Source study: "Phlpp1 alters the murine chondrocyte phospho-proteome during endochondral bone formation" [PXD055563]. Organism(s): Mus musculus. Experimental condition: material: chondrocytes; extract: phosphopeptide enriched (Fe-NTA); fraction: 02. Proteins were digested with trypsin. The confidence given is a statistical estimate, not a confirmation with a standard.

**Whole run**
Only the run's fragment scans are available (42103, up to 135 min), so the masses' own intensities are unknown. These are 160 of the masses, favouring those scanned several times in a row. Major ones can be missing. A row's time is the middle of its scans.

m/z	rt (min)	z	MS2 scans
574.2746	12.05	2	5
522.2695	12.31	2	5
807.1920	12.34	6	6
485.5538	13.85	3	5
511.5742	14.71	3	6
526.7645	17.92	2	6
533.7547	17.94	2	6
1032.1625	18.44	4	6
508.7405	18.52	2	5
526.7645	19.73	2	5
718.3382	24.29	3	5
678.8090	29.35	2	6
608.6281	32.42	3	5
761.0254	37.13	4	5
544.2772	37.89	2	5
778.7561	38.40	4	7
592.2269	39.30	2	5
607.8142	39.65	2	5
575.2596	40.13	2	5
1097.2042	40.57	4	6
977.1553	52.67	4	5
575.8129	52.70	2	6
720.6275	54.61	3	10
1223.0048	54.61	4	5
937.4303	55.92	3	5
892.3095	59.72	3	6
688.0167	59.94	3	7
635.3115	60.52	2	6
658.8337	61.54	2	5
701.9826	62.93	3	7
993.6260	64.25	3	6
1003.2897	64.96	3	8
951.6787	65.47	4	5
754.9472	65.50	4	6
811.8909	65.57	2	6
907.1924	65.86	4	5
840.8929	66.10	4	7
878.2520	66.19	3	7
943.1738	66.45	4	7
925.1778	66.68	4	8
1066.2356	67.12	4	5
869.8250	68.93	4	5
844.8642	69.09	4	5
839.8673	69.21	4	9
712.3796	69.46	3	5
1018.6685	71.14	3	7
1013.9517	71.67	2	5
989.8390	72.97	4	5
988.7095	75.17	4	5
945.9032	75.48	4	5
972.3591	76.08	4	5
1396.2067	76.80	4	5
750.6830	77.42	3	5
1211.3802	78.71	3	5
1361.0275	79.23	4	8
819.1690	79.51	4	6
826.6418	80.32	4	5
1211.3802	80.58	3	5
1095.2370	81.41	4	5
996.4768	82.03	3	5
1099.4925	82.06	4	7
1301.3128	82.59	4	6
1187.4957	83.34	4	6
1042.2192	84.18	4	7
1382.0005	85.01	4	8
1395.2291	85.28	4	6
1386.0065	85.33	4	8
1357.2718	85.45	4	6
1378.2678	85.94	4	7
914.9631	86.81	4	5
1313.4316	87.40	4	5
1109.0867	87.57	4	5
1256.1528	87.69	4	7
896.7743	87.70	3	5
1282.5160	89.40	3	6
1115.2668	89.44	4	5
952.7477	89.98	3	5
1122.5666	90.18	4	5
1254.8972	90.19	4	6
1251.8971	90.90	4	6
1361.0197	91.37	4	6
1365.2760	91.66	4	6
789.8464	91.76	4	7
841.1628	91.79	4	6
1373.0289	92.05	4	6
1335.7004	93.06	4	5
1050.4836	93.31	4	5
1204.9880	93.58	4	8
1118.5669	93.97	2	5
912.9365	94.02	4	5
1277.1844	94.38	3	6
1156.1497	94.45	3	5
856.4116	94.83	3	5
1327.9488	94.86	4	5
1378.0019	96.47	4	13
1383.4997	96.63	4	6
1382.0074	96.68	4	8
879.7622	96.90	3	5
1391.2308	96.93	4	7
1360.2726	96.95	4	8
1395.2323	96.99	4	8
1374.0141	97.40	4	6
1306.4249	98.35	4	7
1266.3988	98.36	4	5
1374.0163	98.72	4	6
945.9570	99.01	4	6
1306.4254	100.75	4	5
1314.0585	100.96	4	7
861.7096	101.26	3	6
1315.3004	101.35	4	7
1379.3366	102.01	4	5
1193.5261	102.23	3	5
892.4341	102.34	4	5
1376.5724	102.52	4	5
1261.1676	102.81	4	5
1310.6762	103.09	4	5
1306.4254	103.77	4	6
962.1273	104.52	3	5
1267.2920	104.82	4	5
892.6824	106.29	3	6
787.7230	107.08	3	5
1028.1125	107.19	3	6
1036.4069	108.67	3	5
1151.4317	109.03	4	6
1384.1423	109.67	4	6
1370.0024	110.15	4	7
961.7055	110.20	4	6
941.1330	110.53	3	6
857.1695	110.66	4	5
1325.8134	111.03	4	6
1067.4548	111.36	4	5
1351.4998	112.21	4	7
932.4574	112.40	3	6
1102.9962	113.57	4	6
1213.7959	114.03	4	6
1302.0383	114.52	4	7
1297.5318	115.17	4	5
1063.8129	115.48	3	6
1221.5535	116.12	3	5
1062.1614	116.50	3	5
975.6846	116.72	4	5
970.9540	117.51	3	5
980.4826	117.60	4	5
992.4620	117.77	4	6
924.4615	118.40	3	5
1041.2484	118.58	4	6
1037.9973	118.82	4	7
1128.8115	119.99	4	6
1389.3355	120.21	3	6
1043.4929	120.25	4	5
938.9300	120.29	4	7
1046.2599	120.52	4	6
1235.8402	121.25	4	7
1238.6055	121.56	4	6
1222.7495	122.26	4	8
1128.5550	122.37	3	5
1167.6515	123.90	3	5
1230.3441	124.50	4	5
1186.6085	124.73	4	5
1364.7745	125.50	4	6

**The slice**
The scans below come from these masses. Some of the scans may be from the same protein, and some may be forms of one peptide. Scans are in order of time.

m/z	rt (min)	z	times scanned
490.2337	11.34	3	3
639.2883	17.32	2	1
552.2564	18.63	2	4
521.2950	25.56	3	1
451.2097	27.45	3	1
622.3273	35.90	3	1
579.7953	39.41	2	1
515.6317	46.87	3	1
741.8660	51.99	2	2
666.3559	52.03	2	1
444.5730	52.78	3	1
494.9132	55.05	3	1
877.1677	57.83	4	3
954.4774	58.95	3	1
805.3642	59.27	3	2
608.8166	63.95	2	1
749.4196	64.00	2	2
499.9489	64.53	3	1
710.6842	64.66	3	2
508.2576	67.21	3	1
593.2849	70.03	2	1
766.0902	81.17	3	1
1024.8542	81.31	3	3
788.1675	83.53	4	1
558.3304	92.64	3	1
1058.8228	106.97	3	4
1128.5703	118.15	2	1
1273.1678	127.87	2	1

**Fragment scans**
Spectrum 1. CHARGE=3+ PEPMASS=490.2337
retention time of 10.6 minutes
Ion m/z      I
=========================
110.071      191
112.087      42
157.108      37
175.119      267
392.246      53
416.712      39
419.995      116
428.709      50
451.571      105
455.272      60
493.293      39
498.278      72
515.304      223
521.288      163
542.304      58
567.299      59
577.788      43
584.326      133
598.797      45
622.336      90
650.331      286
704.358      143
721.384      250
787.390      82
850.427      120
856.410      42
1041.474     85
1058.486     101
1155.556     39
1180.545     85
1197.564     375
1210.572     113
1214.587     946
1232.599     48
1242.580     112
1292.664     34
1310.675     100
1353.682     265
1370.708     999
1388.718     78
Identified fragments:
  110.071 imm H
  112.087 imm R-NH3
  157.108 y1-H2O
  175.119 y1
  392.246 b1
  428.709 b5-H3PO4++
  493.293 a2
  498.278 y4-NH3
  515.304 y4
  521.288 b2
  584.326 y5-H3PO4
  598.797 b8-H3PO4++
  622.336 a3
  650.331 b3
  721.384 y6-H3PO4
  787.390 b4
  850.427 y7-H3PO4
  856.410 b5-H3PO4
Candidate peptides:
1. [+304.2071]-SEEHS[+79.9663]PSRR (confident, 99%)

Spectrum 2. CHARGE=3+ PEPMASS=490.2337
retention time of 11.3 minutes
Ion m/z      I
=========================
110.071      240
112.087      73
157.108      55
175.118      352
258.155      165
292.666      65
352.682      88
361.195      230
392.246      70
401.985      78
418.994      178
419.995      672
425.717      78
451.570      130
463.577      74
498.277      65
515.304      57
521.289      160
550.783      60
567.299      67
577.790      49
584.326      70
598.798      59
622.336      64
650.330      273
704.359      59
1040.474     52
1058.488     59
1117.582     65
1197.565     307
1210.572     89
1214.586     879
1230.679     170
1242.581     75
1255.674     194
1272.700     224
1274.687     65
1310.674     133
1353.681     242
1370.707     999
Same precursor as scan 1. Shared peaks include scan 1's b1, b2, b3, y1 and y4.
Identified fragments:
  110.071 imm H
  112.087 imm R-NH3
  157.108 y1-H2O
  175.118 y1
  258.155 y4++
  292.666 y5-H3PO4++
  361.195 y6-H3PO4++
  392.246 b1
  425.717 y7-H3PO4++
  498.277 y4-NH3
  515.304 y4
  521.289 b2
  584.326 y5-H3PO4
  598.798 b8-H3PO4++
  622.336 a3
  650.330 b3
Candidate peptides:
1. [+304.2071]-SEEHS[+79.9663]PSRR (confident, 99%)

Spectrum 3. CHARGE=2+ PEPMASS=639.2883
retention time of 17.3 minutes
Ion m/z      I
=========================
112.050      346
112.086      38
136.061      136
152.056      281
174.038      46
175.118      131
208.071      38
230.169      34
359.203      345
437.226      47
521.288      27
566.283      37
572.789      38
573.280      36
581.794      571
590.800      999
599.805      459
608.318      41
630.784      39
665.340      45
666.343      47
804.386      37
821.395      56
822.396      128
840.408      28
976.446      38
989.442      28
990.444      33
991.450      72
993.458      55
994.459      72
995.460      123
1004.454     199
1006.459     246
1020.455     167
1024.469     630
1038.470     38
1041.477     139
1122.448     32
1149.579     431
Identified fragments:
  112.086 imm R-NH3
  175.118 y1
  359.203 y3
  521.288 b2
  608.318 b3
  665.340 b4
  821.395 b6-H3PO4
Candidate peptides:
1. [+304.2071]-SESGSS[+79.9663]PSR (leaning, 80%)
2. [+304.2071]-SESGS[+79.9663]SPSR (doubtful, 10%)
The peaks do not settle the modification site.

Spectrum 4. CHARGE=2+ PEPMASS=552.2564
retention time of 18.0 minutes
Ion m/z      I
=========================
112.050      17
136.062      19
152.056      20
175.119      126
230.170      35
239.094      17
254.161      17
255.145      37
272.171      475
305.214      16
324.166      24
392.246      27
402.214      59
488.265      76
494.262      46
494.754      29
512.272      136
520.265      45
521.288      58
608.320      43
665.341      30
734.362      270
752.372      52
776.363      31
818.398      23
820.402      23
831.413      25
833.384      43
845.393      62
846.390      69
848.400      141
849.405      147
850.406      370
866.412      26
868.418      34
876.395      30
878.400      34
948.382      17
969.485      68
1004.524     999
Identified fragments:
  175.119 y1
  254.161 y2-H2O
  255.145 y2-NH3
  272.171 y2
  305.214 cleaved tag
  392.246 b1
  521.288 b2
  608.320 b3
  665.341 b4
  734.362 b5-H3PO4
  831.413 b6-H3PO4
Candidate peptides:
1. [+304.2071]-SESGS[+79.9663]PR (confident, 99%)

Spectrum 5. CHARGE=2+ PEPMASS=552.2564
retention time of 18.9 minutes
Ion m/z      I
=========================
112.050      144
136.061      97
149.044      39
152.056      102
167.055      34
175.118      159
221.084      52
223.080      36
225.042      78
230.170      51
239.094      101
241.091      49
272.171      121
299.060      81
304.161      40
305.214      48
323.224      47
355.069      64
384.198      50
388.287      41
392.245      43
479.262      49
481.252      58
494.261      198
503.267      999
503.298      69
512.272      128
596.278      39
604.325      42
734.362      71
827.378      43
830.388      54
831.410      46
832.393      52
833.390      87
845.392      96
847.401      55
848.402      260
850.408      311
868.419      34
Same precursor as scan 4. The peaks in common include scan 4's b1, y1 and y2.
Identified fragments:
  175.118 y1
  272.171 y2
  305.214 cleaved tag
  392.245 b1
  503.267 prec-H3PO4++
  734.362 b5-H3PO4
  831.410 b6-H3PO4
Candidate peptides:
1. [+304.2071]-SESGS[+79.9663]PR (leaning, 75%)
2. [+304.2071]-SES[+79.9663]GSPR (doubtful, 10%)
3. anything else (doubtful, 15%)
The peaks do not settle the modification site.

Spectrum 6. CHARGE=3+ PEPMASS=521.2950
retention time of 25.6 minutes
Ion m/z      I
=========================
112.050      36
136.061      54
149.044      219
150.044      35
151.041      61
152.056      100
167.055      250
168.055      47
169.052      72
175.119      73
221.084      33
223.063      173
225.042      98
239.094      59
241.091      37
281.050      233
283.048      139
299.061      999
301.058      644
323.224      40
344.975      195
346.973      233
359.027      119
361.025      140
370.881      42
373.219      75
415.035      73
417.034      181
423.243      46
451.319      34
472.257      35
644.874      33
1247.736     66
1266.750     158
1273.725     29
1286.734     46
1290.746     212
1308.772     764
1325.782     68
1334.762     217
Identified fragments:
  175.119 y1
  373.219 y3
  1286.734 b5
Candidate peptides:
1. [+304.2071]-RK[+304.2071]S[+79.9663]EPTR (tentative, 40%)
2. anything else (tentative, 60%)

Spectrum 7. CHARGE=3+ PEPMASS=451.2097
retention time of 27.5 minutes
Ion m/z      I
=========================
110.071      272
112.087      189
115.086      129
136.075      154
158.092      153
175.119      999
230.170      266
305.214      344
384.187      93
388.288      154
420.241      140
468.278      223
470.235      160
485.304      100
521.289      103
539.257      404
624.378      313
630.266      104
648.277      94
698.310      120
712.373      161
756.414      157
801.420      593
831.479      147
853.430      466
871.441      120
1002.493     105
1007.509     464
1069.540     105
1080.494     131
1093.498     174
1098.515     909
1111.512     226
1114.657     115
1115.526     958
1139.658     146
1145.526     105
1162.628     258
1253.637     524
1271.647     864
Identified fragments:
  112.087 imm R-NH3
  136.075 imm Y
  158.092 y1-NH3
  175.119 y1
  305.214 cleaved tag
  384.187 y3-NH3
  468.278 b1
  470.235 y4-H3PO4
  624.378 b2
  630.266 y5-H3PO4
  756.414 a3
  853.430 b4-H3PO4
Candidate peptides:
1. [+304.2071]-YRC[+57.0215]S[+79.9663]PER (confident, 99%)

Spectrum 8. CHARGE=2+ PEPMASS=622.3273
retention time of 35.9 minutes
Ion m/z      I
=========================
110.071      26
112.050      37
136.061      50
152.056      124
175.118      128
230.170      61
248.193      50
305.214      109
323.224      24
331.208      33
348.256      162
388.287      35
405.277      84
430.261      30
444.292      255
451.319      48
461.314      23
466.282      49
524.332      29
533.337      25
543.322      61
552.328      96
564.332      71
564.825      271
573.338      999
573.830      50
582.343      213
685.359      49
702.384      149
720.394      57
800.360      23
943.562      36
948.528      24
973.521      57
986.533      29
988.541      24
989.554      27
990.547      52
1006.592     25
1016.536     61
Identified fragments:
  175.118 y1
  305.214 cleaved tag
  331.208 y3
  444.292 y4
  461.314 b1
  573.338 prec-H3PO4++
  685.359 y7-H3PO4
  702.384 b4-H3PO4
  800.360 b4
Candidate peptides:
1. [+304.2071]-RGS[+79.9663]DIGVR (confident, 99%)

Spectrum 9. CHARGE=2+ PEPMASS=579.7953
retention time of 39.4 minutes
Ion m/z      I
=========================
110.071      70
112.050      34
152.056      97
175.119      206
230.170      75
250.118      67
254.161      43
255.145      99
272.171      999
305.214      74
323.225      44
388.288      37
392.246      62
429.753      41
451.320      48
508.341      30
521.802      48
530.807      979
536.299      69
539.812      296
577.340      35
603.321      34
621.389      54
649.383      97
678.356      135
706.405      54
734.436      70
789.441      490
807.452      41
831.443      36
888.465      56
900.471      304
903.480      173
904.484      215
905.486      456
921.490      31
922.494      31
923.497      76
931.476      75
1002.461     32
Identified fragments:
  175.119 y1
  254.161 y2-H2O
  255.145 y2-NH3
  272.171 y2
  305.214 cleaved tag
  392.246 b1
  530.807 prec-H3PO4++
  536.299 b3
  621.389 a4
  649.383 b4
  706.405 b5
  789.441 b6-H3PO4
Candidate peptides:
1. [+304.2071]-SSGLGT[+79.9663]PR (confident, 99%)

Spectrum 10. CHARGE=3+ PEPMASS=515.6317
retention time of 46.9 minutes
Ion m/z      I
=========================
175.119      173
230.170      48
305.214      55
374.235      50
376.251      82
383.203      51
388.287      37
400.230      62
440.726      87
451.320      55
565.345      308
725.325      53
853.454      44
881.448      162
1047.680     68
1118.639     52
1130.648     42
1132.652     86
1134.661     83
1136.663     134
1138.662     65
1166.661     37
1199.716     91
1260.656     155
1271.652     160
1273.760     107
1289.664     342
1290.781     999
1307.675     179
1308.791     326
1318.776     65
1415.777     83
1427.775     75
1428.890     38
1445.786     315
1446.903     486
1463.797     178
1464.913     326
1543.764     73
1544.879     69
Identified fragments:
  175.119 y1
  305.214 cleaved tag
  383.203 y3-NH3
  400.230 y3
  1047.680 b4-H3PO4
  1544.879 prec
Candidate peptides:
1. [+304.2071]-S[+79.9663]IQK[+304.2071]PQR (tentative, 50%)
2. anything else (tentative, 50%)

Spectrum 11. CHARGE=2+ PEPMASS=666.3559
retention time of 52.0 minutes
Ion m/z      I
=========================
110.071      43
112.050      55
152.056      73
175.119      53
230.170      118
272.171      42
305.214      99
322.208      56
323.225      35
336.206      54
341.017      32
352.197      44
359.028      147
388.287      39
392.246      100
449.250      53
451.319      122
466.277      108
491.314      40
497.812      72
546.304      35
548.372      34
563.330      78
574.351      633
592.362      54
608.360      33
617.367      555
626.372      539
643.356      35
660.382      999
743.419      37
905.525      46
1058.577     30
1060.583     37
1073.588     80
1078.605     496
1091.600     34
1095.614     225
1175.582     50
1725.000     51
Identified fragments:
  175.119 y1
  272.171 y2
  305.214 cleaved tag
  352.197 y3-NH3
  392.246 b1
  449.250 y4-NH3
  466.277 y4
  491.314 b2
  546.304 y5-NH3
  563.330 y5
  574.351 b3-H3PO4
  617.367 prec-H3PO4++
  643.356 y6-NH3
  660.382 y6
  743.419 y7-H3PO4
Candidate peptides:
1. [+304.2071]-SVT[+79.9663]PPPPPR (confident, 99%)

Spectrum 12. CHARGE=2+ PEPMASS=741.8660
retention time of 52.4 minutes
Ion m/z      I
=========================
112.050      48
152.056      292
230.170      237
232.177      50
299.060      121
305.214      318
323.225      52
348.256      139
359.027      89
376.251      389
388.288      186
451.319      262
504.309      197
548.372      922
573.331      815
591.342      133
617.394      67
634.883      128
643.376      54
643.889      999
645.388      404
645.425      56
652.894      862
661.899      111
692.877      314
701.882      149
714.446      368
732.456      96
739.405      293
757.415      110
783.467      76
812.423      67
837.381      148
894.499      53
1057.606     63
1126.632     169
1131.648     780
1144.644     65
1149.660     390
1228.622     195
Identified fragments:
  305.214 cleaved tag
  348.256 a1
  376.251 b1
  451.319 y1
  504.309 b2
  548.372 y2
  573.331 b3-H3PO4
  617.394 y3-H3PO4
  692.877 prec-H3PO4++
  714.446 y4-H3PO4
  812.423 y4
  837.381 b5-H3PO4
Candidate peptides:
1. [+304.2071]-AQS[+79.9663]PS[+79.9663]PK[+304.2071] (confident, 99%)

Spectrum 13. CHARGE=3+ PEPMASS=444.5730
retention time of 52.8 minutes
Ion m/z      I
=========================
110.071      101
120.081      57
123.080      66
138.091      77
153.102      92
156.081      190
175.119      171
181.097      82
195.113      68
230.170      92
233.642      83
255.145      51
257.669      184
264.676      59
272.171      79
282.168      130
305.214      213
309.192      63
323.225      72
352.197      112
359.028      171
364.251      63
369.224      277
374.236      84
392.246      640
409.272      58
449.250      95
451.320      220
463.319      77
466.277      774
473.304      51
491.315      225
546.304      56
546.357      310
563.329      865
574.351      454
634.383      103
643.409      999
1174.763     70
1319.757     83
Same neutral mass as scan 11, in a different charge state. Shared peaks include scan 11's b1, b2, y1, y2, y4 and y5.
Identified fragments:
  175.119 y1
  195.113 PP internal
  233.642 y4++
  255.145 y2-NH3
  272.171 y2
  282.168 y5++
  305.214 cleaved tag
  352.197 y3-NH3
  364.251 a1
  369.224 y3
  392.246 b1
  449.250 y4-NH3
  463.319 a2
  466.277 y4
  473.304 b2-H2O
  491.315 b2
  546.304 y5-NH3
  563.329 y5
  574.351 b3-H3PO4
Candidate peptides:
1. [+304.2071]-SVT[+79.9663]PPPPPR (confident, 99%)

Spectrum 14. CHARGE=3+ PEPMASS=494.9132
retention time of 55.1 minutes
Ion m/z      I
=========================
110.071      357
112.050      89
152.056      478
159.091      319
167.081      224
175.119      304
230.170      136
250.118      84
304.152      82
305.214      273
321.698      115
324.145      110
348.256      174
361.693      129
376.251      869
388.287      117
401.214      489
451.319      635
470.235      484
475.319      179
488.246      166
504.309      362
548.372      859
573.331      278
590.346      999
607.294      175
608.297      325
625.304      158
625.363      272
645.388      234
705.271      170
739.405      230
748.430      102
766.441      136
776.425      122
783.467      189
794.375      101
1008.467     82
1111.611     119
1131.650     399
The same neutral mass as scan 12, at another charge, but 3 min later. Recurring here: scan 12's b1, b2, y1 and y2.
Identified fragments:
  305.214 cleaved tag
  348.256 a1
  376.251 b1
  451.319 y1
  504.309 b2
  548.372 y2
  573.331 b3-H3PO4
Candidate peptides:
1. [+304.2071]-AQS[+79.9663]PS[+79.9663]PK[+304.2071] (confident, 99%)

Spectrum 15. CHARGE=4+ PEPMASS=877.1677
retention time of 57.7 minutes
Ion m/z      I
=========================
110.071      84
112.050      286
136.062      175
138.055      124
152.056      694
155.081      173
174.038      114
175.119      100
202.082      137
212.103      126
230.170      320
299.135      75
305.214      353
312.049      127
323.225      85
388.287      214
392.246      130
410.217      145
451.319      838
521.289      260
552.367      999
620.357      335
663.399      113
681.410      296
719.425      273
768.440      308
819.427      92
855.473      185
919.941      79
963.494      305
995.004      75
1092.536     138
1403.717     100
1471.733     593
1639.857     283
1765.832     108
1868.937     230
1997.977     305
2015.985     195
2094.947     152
Identified fragments:
  155.081 GP internal
  202.082 SN internal
  212.103 PGG internal
  299.135 PGGS internal
  305.214 cleaved tag
  392.246 b1
  451.319 y1
  521.289 b2
  552.367 y2
  620.357 b3
  663.399 y3-H2O
  681.410 y3
  719.425 b4
  768.440 y4
  855.473 y5
  963.494 b6
  1092.536 b7
  1471.733 b11-H3PO4
  1765.832 b13
  2094.947 b16
Candidate peptides:
1. [+304.2071]-SEVVEDEGPRS[+79.9663]PVAEEPGGSGSNSSETK[+304.2071] (fairly confident, 95%)

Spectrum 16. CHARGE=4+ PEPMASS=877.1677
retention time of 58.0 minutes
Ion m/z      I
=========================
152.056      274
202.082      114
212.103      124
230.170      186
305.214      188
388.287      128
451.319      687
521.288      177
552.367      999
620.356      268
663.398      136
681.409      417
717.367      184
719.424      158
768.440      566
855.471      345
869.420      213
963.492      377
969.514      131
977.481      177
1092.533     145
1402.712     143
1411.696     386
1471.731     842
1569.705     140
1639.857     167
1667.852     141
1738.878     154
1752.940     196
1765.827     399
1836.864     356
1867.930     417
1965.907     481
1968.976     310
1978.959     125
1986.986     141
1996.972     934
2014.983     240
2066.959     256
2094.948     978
The same precursor as scan 15 and at about the same time. The peaks in common include scan 15's b7, b13, b16, y1, y2, y3, y4 and y5.
Identified fragments:
  202.082 SN internal
  212.103 PGG internal
  305.214 cleaved tag
  451.319 y1
  521.288 b2
  552.367 y2
  620.356 b3
  663.398 y3-H2O
  681.409 y3
  719.424 b4
  768.440 y4
  855.471 y5
  963.492 b6
  969.514 y6
  1092.533 b7
  1402.712 b10
  1411.696 y12
  1471.731 b11-H3PO4
  1569.705 b11
  1667.852 b13-H3PO4
  1738.878 b14-H3PO4
  1765.827 b13
  1836.864 b14
  1867.930 b15-H3PO4
  1965.907 b15
  1996.972 b16-H3PO4
  2066.959 a16
  2094.948 b16
Candidate peptides:
1. [+304.2071]-SEVVEDEGPRS[+79.9663]PVAEEPGGSGSNSSETK[+304.2071] (confident, 98%)

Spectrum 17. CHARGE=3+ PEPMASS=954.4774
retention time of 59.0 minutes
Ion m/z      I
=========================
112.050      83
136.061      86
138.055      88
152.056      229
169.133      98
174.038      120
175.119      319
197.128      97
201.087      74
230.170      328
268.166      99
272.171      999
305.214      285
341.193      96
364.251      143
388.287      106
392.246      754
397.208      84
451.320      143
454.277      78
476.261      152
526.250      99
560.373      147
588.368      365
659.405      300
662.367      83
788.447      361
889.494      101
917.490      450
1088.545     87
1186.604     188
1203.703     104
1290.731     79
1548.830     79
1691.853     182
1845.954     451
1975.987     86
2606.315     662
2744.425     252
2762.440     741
Identified fragments:
  169.133 PV-CO internal
  175.119 y1
  197.128 PV internal
  201.087 AE internal
  268.166 PVA internal
  272.171 y2
  305.214 cleaved tag
  341.193 y3-H3PO4
  364.251 a1
  392.246 b1
  397.208 PVAE internal
  454.277 y4-H3PO4
  526.250 PVAEE internal
  560.373 a3
  588.368 b3
  659.405 b4
  788.447 b5
  889.494 a6
  917.490 b6
  1088.545 y19-H3PO4++
  1186.604 y21-H3PO4++
  1203.703 y8-H3PO4
  1290.731 y9-H3PO4
  1548.830 y12-H3PO4
  1975.987 y17-H3PO4
Candidate peptides:
1. [+304.2071]-SPVAEEPGGSGSNSSETK[+304.2071]LS[+79.9663]PR (confident, 98%)

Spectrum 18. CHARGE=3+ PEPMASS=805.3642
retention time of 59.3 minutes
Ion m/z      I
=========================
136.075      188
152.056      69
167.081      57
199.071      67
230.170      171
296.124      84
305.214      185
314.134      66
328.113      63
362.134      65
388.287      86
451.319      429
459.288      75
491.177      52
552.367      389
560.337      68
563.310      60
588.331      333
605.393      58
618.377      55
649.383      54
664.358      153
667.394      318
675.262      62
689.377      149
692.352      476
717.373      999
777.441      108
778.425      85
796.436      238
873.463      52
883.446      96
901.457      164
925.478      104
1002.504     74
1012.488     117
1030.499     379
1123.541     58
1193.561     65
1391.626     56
Identified fragments:
  136.075 imm Y
  296.124 EPS-H2O internal
  305.214 cleaved tag
  314.134 EPS internal
  451.319 y1
  459.288 b2
  552.367 y2
  560.337 a3
  588.331 b3
  649.383 y3-H2O
  667.394 y3
  689.377 a4
  717.373 b4
  778.425 y4-H2O
  796.436 y4
  873.463 a6
  883.446 b6-H2O
  901.457 b6
  925.478 y5
  1002.504 a7
  1012.488 b7-H2O
  1030.499 b7
  1123.541 y7-H3PO4
  1193.561 b8
  1391.626 b10-H3PO4
Candidate peptides:
1. [+304.2071]-PGEEPSEYT[+79.9663]DEEDTK[+304.2071] (confident, 99%)

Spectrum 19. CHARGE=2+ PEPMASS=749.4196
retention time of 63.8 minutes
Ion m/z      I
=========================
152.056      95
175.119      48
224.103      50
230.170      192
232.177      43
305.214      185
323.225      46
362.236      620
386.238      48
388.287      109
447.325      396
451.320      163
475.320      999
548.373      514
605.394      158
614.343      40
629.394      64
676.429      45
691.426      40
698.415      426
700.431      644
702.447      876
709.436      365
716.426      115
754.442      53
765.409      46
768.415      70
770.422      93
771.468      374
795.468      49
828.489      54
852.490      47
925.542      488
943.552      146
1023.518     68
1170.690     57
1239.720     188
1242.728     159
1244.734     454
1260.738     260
Identified fragments:
  305.214 cleaved tag
  362.236 b1
  386.238 y5-H3PO4++
  447.325 a2
  451.320 y1
  475.320 b2
  548.373 y2
  605.394 y3
  629.394 b4
  698.415 b5-H3PO4
  700.431 prec-H3PO4++
  702.447 y4
  771.468 y5-H3PO4
  795.468 b6-H3PO4
  828.489 y6-H3PO4
  852.490 b7-H3PO4
  925.542 y7-H3PO4
  1023.518 y7
Candidate peptides:
1. [+304.2071]-GIPGS[+79.9663]PGPK[+304.2071] (confident, 99%)

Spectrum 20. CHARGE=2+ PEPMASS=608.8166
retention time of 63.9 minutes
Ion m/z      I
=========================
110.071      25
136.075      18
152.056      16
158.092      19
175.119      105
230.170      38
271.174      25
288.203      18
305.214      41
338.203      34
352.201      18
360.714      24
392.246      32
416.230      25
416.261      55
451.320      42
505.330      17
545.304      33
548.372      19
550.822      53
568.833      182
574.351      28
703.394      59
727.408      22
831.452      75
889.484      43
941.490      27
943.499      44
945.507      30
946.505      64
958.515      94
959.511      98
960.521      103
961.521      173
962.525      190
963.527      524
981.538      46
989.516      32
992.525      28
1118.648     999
Identified fragments:
  158.092 y1-NH3
  175.119 y1
  271.174 y2-NH3
  288.203 y2
  305.214 cleaved tag
  392.246 b1
  416.261 y3
  505.330 b2
  545.304 y4
  574.351 b3-H3PO4
  703.394 b4-H3PO4
  727.408 y6-H3PO4
  831.452 b5-H3PO4
Candidate peptides:
1. [+304.2071]-SLS[+79.9663]EQLR (fairly confident, 90%)

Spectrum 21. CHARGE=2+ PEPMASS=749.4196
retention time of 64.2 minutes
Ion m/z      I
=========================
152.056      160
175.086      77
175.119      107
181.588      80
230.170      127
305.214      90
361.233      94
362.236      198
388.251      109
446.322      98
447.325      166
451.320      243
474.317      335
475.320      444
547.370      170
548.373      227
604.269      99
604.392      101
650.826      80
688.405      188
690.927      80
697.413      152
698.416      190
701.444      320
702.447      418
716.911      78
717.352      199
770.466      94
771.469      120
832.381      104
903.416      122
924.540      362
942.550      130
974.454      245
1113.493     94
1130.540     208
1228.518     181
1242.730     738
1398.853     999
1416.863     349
The same precursor as scan 19 and at about the same time. Shared peaks include that scan's b1, b2, y1, y2 and y4.
Identified fragments:
  305.214 cleaved tag
  362.236 b1
  447.325 a2
  451.320 y1
  475.320 b2
  548.373 y2
  698.416 b5-H3PO4
  702.447 y4
  771.469 y5-H3PO4
Candidate peptides:
1. [+304.2071]-GIPGS[+79.9663]PGPK[+304.2071] (confident, 99%)

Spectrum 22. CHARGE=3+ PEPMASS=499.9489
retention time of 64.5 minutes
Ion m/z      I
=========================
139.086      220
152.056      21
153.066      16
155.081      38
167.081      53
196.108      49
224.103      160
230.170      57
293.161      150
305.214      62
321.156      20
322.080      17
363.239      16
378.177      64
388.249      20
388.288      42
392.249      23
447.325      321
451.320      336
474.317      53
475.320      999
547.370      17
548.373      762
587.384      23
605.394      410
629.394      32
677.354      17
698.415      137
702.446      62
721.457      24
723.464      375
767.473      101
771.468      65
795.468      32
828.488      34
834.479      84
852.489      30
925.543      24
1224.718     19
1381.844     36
The same neutral mass as scan 19, in a different charge state. Shared peaks include scan 19's b2, b4, y1, y2, y3 and y4.
Identified fragments:
  155.081 PG internal
  305.214 cleaved tag
  322.080 PGS[+79.9663] internal
  447.325 a2
  451.320 y1
  475.320 b2
  548.373 y2
  587.384 y3-H2O
  605.394 y3
  629.394 b4
  698.415 b5-H3PO4
  702.446 y4
  771.468 y5-H3PO4
  795.468 b6-H3PO4
  828.488 y6-H3PO4
  852.489 b7-H3PO4
  925.543 y7-H3PO4
Candidate peptides:
1. [+304.2071]-GIPGS[+79.9663]PGPK[+304.2071] (confident, 99%)

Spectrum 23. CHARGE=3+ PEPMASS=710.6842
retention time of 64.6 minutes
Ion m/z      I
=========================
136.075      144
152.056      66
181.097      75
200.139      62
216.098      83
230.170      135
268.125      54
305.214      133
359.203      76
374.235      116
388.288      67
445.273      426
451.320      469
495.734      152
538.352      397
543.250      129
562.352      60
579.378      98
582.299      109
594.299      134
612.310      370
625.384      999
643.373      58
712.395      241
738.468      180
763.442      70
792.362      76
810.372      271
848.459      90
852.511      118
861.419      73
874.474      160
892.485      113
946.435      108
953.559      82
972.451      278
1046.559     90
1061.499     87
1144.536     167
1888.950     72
Identified fragments:
  216.098 TN internal
  305.214 cleaved tag
  445.273 b2-H3PO4
  451.320 y1
  538.352 y2
  543.250 b2
  612.310 a3
  625.384 y3
  643.373 b4-H3PO4
  738.468 y4
  810.372 b5-H3PO4
  852.511 y5
  953.559 y6
Candidate peptides:
1. [+304.2071]-S[+79.9663]APTS[+79.9663]PTATNISSK[+304.2071] (confident, 98%)

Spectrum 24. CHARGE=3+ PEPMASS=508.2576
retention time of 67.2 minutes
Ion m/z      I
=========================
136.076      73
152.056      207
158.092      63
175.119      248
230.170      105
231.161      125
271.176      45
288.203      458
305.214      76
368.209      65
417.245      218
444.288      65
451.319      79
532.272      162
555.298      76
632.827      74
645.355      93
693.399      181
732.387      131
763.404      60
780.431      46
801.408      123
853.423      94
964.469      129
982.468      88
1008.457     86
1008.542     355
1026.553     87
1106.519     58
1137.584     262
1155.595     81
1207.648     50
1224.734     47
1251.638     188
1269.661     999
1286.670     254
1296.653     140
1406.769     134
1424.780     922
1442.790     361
Identified fragments:
  136.076 imm Y
  158.092 y1-NH3
  175.119 y1
  231.161 b1++
  271.176 y2-NH3
  288.203 y2
  305.214 cleaved tag
  417.245 y3
  532.272 y4
  645.355 y5
  693.399 b3-H3PO4
  732.387 y6
  780.431 b4-H3PO4
  801.408 y7-H3PO4
  964.469 y8-H3PO4
  1008.542 b6-H3PO4
  1106.519 b6
  1137.584 b7-H3PO4
Candidate peptides:
1. [+304.2071]-RYS[+79.9663]SLDELR (fairly confident, 95%)

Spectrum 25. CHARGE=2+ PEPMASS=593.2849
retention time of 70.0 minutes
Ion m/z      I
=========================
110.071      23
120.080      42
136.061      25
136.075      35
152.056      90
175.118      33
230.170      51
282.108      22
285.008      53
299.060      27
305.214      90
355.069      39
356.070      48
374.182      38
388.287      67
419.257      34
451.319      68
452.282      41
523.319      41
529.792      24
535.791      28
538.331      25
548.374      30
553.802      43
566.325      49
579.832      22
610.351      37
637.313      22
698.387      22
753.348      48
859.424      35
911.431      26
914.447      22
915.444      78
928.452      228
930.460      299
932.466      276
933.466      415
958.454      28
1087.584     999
Identified fragments:
  120.080 imm F
  175.118 y1
  305.214 cleaved tag
  452.282 b1
  523.319 b2
  610.351 b3
Candidate peptides:
1. [+304.2071]-FASS[+79.9663]FSR (tentative, 60%)
2. [+304.2071]-FASSFS[+79.9663]R (doubtful, 25%)
The peaks do not settle the modification site.

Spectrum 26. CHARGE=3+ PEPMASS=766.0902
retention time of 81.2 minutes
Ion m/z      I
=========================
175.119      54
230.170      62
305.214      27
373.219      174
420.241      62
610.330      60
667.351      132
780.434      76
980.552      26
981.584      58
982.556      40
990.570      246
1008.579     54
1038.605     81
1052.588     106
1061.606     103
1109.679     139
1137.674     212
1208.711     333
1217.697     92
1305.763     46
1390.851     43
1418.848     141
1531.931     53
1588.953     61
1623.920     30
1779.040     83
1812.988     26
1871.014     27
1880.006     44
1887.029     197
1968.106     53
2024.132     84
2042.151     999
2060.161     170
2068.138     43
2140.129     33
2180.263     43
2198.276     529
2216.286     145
Identified fragments:
  175.119 y1
  305.214 cleaved tag
  373.219 y3
  420.241 b1
  610.330 y6-H3PO4
  667.351 y7-H3PO4
  780.434 y8-H3PO4
  981.584 b3
  990.570 y10-H3PO4
  1038.605 b4
  1061.606 y11-H3PO4
  1109.679 a5
  1137.674 b5
  1208.711 b6
  1217.697 y13-H3PO4
  1305.763 b7
  1390.851 a8
  1418.848 b8
  1531.931 b9
  1588.953 b10
  1779.040 y15-H3PO4
Candidate peptides:
1. [+304.2071]-DK[+304.2071]EGVAPLLGPAS[+79.9663]PTR (confident, 99%)

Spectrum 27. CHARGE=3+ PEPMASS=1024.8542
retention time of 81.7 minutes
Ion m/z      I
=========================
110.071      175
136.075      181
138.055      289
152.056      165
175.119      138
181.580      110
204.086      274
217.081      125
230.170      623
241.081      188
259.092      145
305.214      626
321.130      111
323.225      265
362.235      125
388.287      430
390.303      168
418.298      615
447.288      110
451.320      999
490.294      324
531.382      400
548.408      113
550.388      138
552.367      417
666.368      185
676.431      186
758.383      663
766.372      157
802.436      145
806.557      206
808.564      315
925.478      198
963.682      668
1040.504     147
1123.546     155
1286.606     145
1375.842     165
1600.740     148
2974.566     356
Relative to scan 18, the neutral mass is about 658.47 Da heavier. The peaks in common include scan 18's y1, y2 and y5. Shifted by that mass: scan 18's b4 to 1375.842 (b7 here).
Identified fragments:
  136.075 imm Y
  305.214 cleaved tag
  390.303 a1
  418.298 b1
  451.320 y1
  531.382 b2
  552.367 y2
  925.478 y5
  963.682 b3
  1040.504 y6
  1123.546 y7-H3PO4
  1286.606 y8-H3PO4
  1375.842 b7
Candidate peptides:
1. [+304.2071]-LLK[+304.2071]PGEEPSEYT[+79.9663]DEEDTK[+304.2071] (fairly confident, 95%)
2. [+304.2071]-LLK[+304.2071]PGEEPS[+79.9663]EYTDEEDTK[+304.2071] (doubtful, 5%)
The peaks do not settle the modification site.

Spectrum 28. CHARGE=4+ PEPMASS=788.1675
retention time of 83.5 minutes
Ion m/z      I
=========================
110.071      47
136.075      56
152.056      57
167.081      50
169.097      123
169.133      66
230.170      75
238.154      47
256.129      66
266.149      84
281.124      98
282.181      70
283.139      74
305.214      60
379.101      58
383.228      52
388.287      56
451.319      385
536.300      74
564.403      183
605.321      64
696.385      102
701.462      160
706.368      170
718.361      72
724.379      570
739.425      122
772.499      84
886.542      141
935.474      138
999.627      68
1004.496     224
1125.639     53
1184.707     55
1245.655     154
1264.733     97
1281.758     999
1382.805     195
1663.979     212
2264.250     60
Identified fragments:
  110.071 imm H
  169.097 PA internal
  256.129 SPA internal
  282.181 PAL internal
  283.139 PGQ internal
  305.214 cleaved tag
  379.101 PNS[+79.9663] internal
  383.228 PALT internal
  451.319 y1
  536.300 b3
  564.403 y2
  605.321 b4-H2O
  696.385 a5
  701.462 y3
  706.368 b5-H2O
  724.379 b5
  772.499 y4
  886.542 y5
  935.474 b7
  999.627 y6
  1004.496 b8-H3PO4
  1184.707 y8
  1264.733 y9-NH3
  1281.758 y9
  1382.805 y10
  1663.979 y13
Candidate peptides:
1. [+304.2071]-GSSSTPNS[+79.9663]PVTSPALTPGQINAHLK[+304.2071] (tentative, 60%)
2. [+304.2071]-GSSSTPNSPVTS[+79.9663]PALTPGQINAHLK[+304.2071] (doubtful, 35%)
The peaks do not settle the modification site.

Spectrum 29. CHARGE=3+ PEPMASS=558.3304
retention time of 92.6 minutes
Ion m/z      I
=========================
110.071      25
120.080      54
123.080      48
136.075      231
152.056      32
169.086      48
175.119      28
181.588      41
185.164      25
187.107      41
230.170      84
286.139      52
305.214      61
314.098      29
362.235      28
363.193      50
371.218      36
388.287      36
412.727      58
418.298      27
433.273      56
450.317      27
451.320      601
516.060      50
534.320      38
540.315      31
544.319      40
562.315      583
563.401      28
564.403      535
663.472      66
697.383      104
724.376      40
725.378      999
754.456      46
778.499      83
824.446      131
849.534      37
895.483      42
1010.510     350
Identified fragments:
  136.075 imm Y
  286.139 VAD internal
  305.214 cleaved tag
  362.235 b1
  433.273 b2
  451.320 y1
  534.320 a3
  562.315 b3
  564.403 y2
  663.472 y3
  697.383 a4
  725.378 b4
  778.499 y4
  824.446 b5
  849.534 y5
  895.483 b6
  1010.510 b7
Candidate peptides:
1. [+304.2071]-GAEYVADVLK[+304.2071] (confident, 99%)

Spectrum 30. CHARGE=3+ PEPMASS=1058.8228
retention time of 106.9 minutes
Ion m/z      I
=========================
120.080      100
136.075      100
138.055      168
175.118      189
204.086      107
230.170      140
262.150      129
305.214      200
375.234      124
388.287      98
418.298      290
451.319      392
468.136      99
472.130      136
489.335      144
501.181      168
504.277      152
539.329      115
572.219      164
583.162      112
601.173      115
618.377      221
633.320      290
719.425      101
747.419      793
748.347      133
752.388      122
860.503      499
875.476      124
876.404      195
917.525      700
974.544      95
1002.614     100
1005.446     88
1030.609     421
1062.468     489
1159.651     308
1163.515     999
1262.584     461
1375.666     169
Identified fragments:
  175.118 y1
  262.150 y2
  305.214 cleaved tag
  375.234 y3
  418.298 b1
  489.335 b2
  504.277 y4
  618.377 b3
  633.320 y5
  719.425 a4
  747.419 b4
  748.347 y6
  860.503 b5
  876.404 y7
  917.525 b6
  1002.614 a7
  1005.446 y8
  1030.609 b7
  1062.468 y9
  1159.651 b8
  1163.515 y10
  1262.584 y11
  1375.666 y12
Candidate peptides:
1. [+304.2071]-IAEEIGIEGS[+79.9663]DDDALVTGEQDEELSR (confident, 99%)

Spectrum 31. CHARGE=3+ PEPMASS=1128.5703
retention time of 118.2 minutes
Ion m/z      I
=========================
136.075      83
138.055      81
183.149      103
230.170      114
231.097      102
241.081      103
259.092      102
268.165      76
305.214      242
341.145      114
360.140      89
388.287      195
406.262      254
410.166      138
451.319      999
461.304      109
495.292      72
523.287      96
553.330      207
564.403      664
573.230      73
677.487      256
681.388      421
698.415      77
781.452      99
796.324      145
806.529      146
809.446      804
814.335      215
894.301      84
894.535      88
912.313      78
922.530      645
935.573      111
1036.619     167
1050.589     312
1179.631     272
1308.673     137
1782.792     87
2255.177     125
Identified fragments: none
Candidate peptides: not identified

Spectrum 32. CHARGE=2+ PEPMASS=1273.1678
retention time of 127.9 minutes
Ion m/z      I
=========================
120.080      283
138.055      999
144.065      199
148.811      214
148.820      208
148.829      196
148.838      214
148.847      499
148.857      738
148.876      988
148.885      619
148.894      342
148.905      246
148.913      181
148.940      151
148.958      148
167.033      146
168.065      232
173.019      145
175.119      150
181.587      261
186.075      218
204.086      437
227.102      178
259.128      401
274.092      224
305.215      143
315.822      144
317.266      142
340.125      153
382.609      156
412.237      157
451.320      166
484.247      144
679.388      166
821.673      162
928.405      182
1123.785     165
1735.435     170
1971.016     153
Identified fragments: none
Candidate peptides: none found

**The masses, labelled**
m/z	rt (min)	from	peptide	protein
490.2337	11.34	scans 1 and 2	[+304.2071]-SEEHS[+79.9663]PSRR	Rbm12b2 (or a close relative)
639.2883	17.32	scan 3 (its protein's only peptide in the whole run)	[+304.2071]-SESGSS[+79.9663]PSR (site uncertain)	Myc (rests on one peptide)
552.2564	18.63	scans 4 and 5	[+304.2071]-SESGS[+79.9663]PR	Scaf11
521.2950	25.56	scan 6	[+304.2071]-RK[+304.2071]S[+79.9663]EPTR (only a guess)	Plekhg3, if the peptide is right
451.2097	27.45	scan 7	[+304.2071]-YRC[+57.0215]S[+79.9663]PER	Plekhg3
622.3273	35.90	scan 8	[+304.2071]-RGS[+79.9663]DIGVR	Sh3bp5l
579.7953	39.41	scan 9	[+304.2071]-SSGLGT[+79.9663]PR	Plekhg3
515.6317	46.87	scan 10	[+304.2071]-S[+79.9663]IQK[+304.2071]PQR (uncertain)	Peak1, if the peptide is right
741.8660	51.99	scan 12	[+304.2071]-AQS[+79.9663]PS[+79.9663]PK[+304.2071]	Scaf11
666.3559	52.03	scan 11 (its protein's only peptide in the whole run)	[+304.2071]-SVT[+79.9663]PPPPPR	Lats1 (rests on one peptide)
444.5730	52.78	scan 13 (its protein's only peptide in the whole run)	[+304.2071]-SVT[+79.9663]PPPPPR	Lats1 (rests on one peptide)
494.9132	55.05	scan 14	[+304.2071]-AQS[+79.9663]PS[+79.9663]PK[+304.2071]	Scaf11
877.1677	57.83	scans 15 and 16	[+304.2071]-SEVVEDEGPRS[+79.9663]PVAEEPGGSGSNSSETK[+304.2071]	Sh3bp5l
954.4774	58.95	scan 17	[+304.2071]-SPVAEEPGGSGSNSSETK[+304.2071]LS[+79.9663]PR	Sh3bp5l
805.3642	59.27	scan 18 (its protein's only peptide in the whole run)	[+304.2071]-PGEEPSEYT[+79.9663]DEEDTK[+304.2071]	Pgrmc2 (rests on one peptide)
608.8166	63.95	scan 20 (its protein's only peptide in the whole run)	[+304.2071]-SLS[+79.9663]EQLR	Naip1 (or a close relative) (rests on one peptide)
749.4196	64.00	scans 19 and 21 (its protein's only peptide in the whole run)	[+304.2071]-GIPGS[+79.9663]PGPK[+304.2071]	Col9a1 (rests on one peptide)
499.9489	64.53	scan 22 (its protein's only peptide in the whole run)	[+304.2071]-GIPGS[+79.9663]PGPK[+304.2071]	Col9a1 (rests on one peptide)
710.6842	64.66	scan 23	[+304.2071]-S[+79.9663]APTS[+79.9663]PTATNISSK[+304.2071]	Peak1
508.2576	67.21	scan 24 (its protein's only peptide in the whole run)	[+304.2071]-RYS[+79.9663]SLDELR	gag (rests on one peptide)
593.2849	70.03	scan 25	[+304.2071]-FASS[+79.9663]FSR (site uncertain)	Plekhg3
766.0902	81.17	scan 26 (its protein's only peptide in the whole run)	[+304.2071]-DK[+304.2071]EGVAPLLGPAS[+79.9663]PTR	Itpkb (rests on one peptide)
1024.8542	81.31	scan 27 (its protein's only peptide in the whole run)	[+304.2071]-LLK[+304.2071]PGEEPSEYT[+79.9663]DEEDTK[+304.2071] (site uncertain)	Pgrmc2 (rests on one peptide)
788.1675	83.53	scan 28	[+304.2071]-GSSSTPNS[+79.9663]PVTSPALTPGQINAHLK[+304.2071] (site uncertain)	Peak1
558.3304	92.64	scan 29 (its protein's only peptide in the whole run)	[+304.2071]-GAEYVADVLK[+304.2071]	Scin (rests on one peptide)
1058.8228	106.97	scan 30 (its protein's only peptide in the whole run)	[+304.2071]-IAEEIGIEGS[+79.9663]DDDALVTGEQDEELSR	Paxbp1 (rests on one peptide)
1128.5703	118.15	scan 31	unlabelled	-
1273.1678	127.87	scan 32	unlabelled	-

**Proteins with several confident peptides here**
- Scans 4, 5, 12 and 14: 2 peptides of MKIAA3013 protein (Scaf11, Q6ZPE9). These scans cover residues 866-872 and 928-934 of its 1461 residues.
- Scans 7, 9 and 25: 3 peptides of Pleckstrin homology domain-containing family G member 3 (Plekhg3, Q4VAC9). These scans cover residues 420-426, 728-734 and 745-752 of its 1341 residues. Scan 6 may belong here too.
- Scans 8, 15, 16 and 17: 3 peptides of SH3 domain-binding protein 5-like (Sh3bp5l, Q99LH9). These scans cover residues 20-51 and 375-382 of its 392 residues.
- Scans 18 and 27: 2 peptides of Membrane-associated progesterone receptor component 2 (Pgrmc2, Q80UU9). These scans cover residues 194-211 of its 217 residues.
- Scans 23 and 28: 2 peptides of Inactive tyrosine-protein kinase PEAK1 (Peak1, Q69Z38). These scans cover residues 497-521 and 565-578 of its 1735 residues. Scan 10 may belong here too.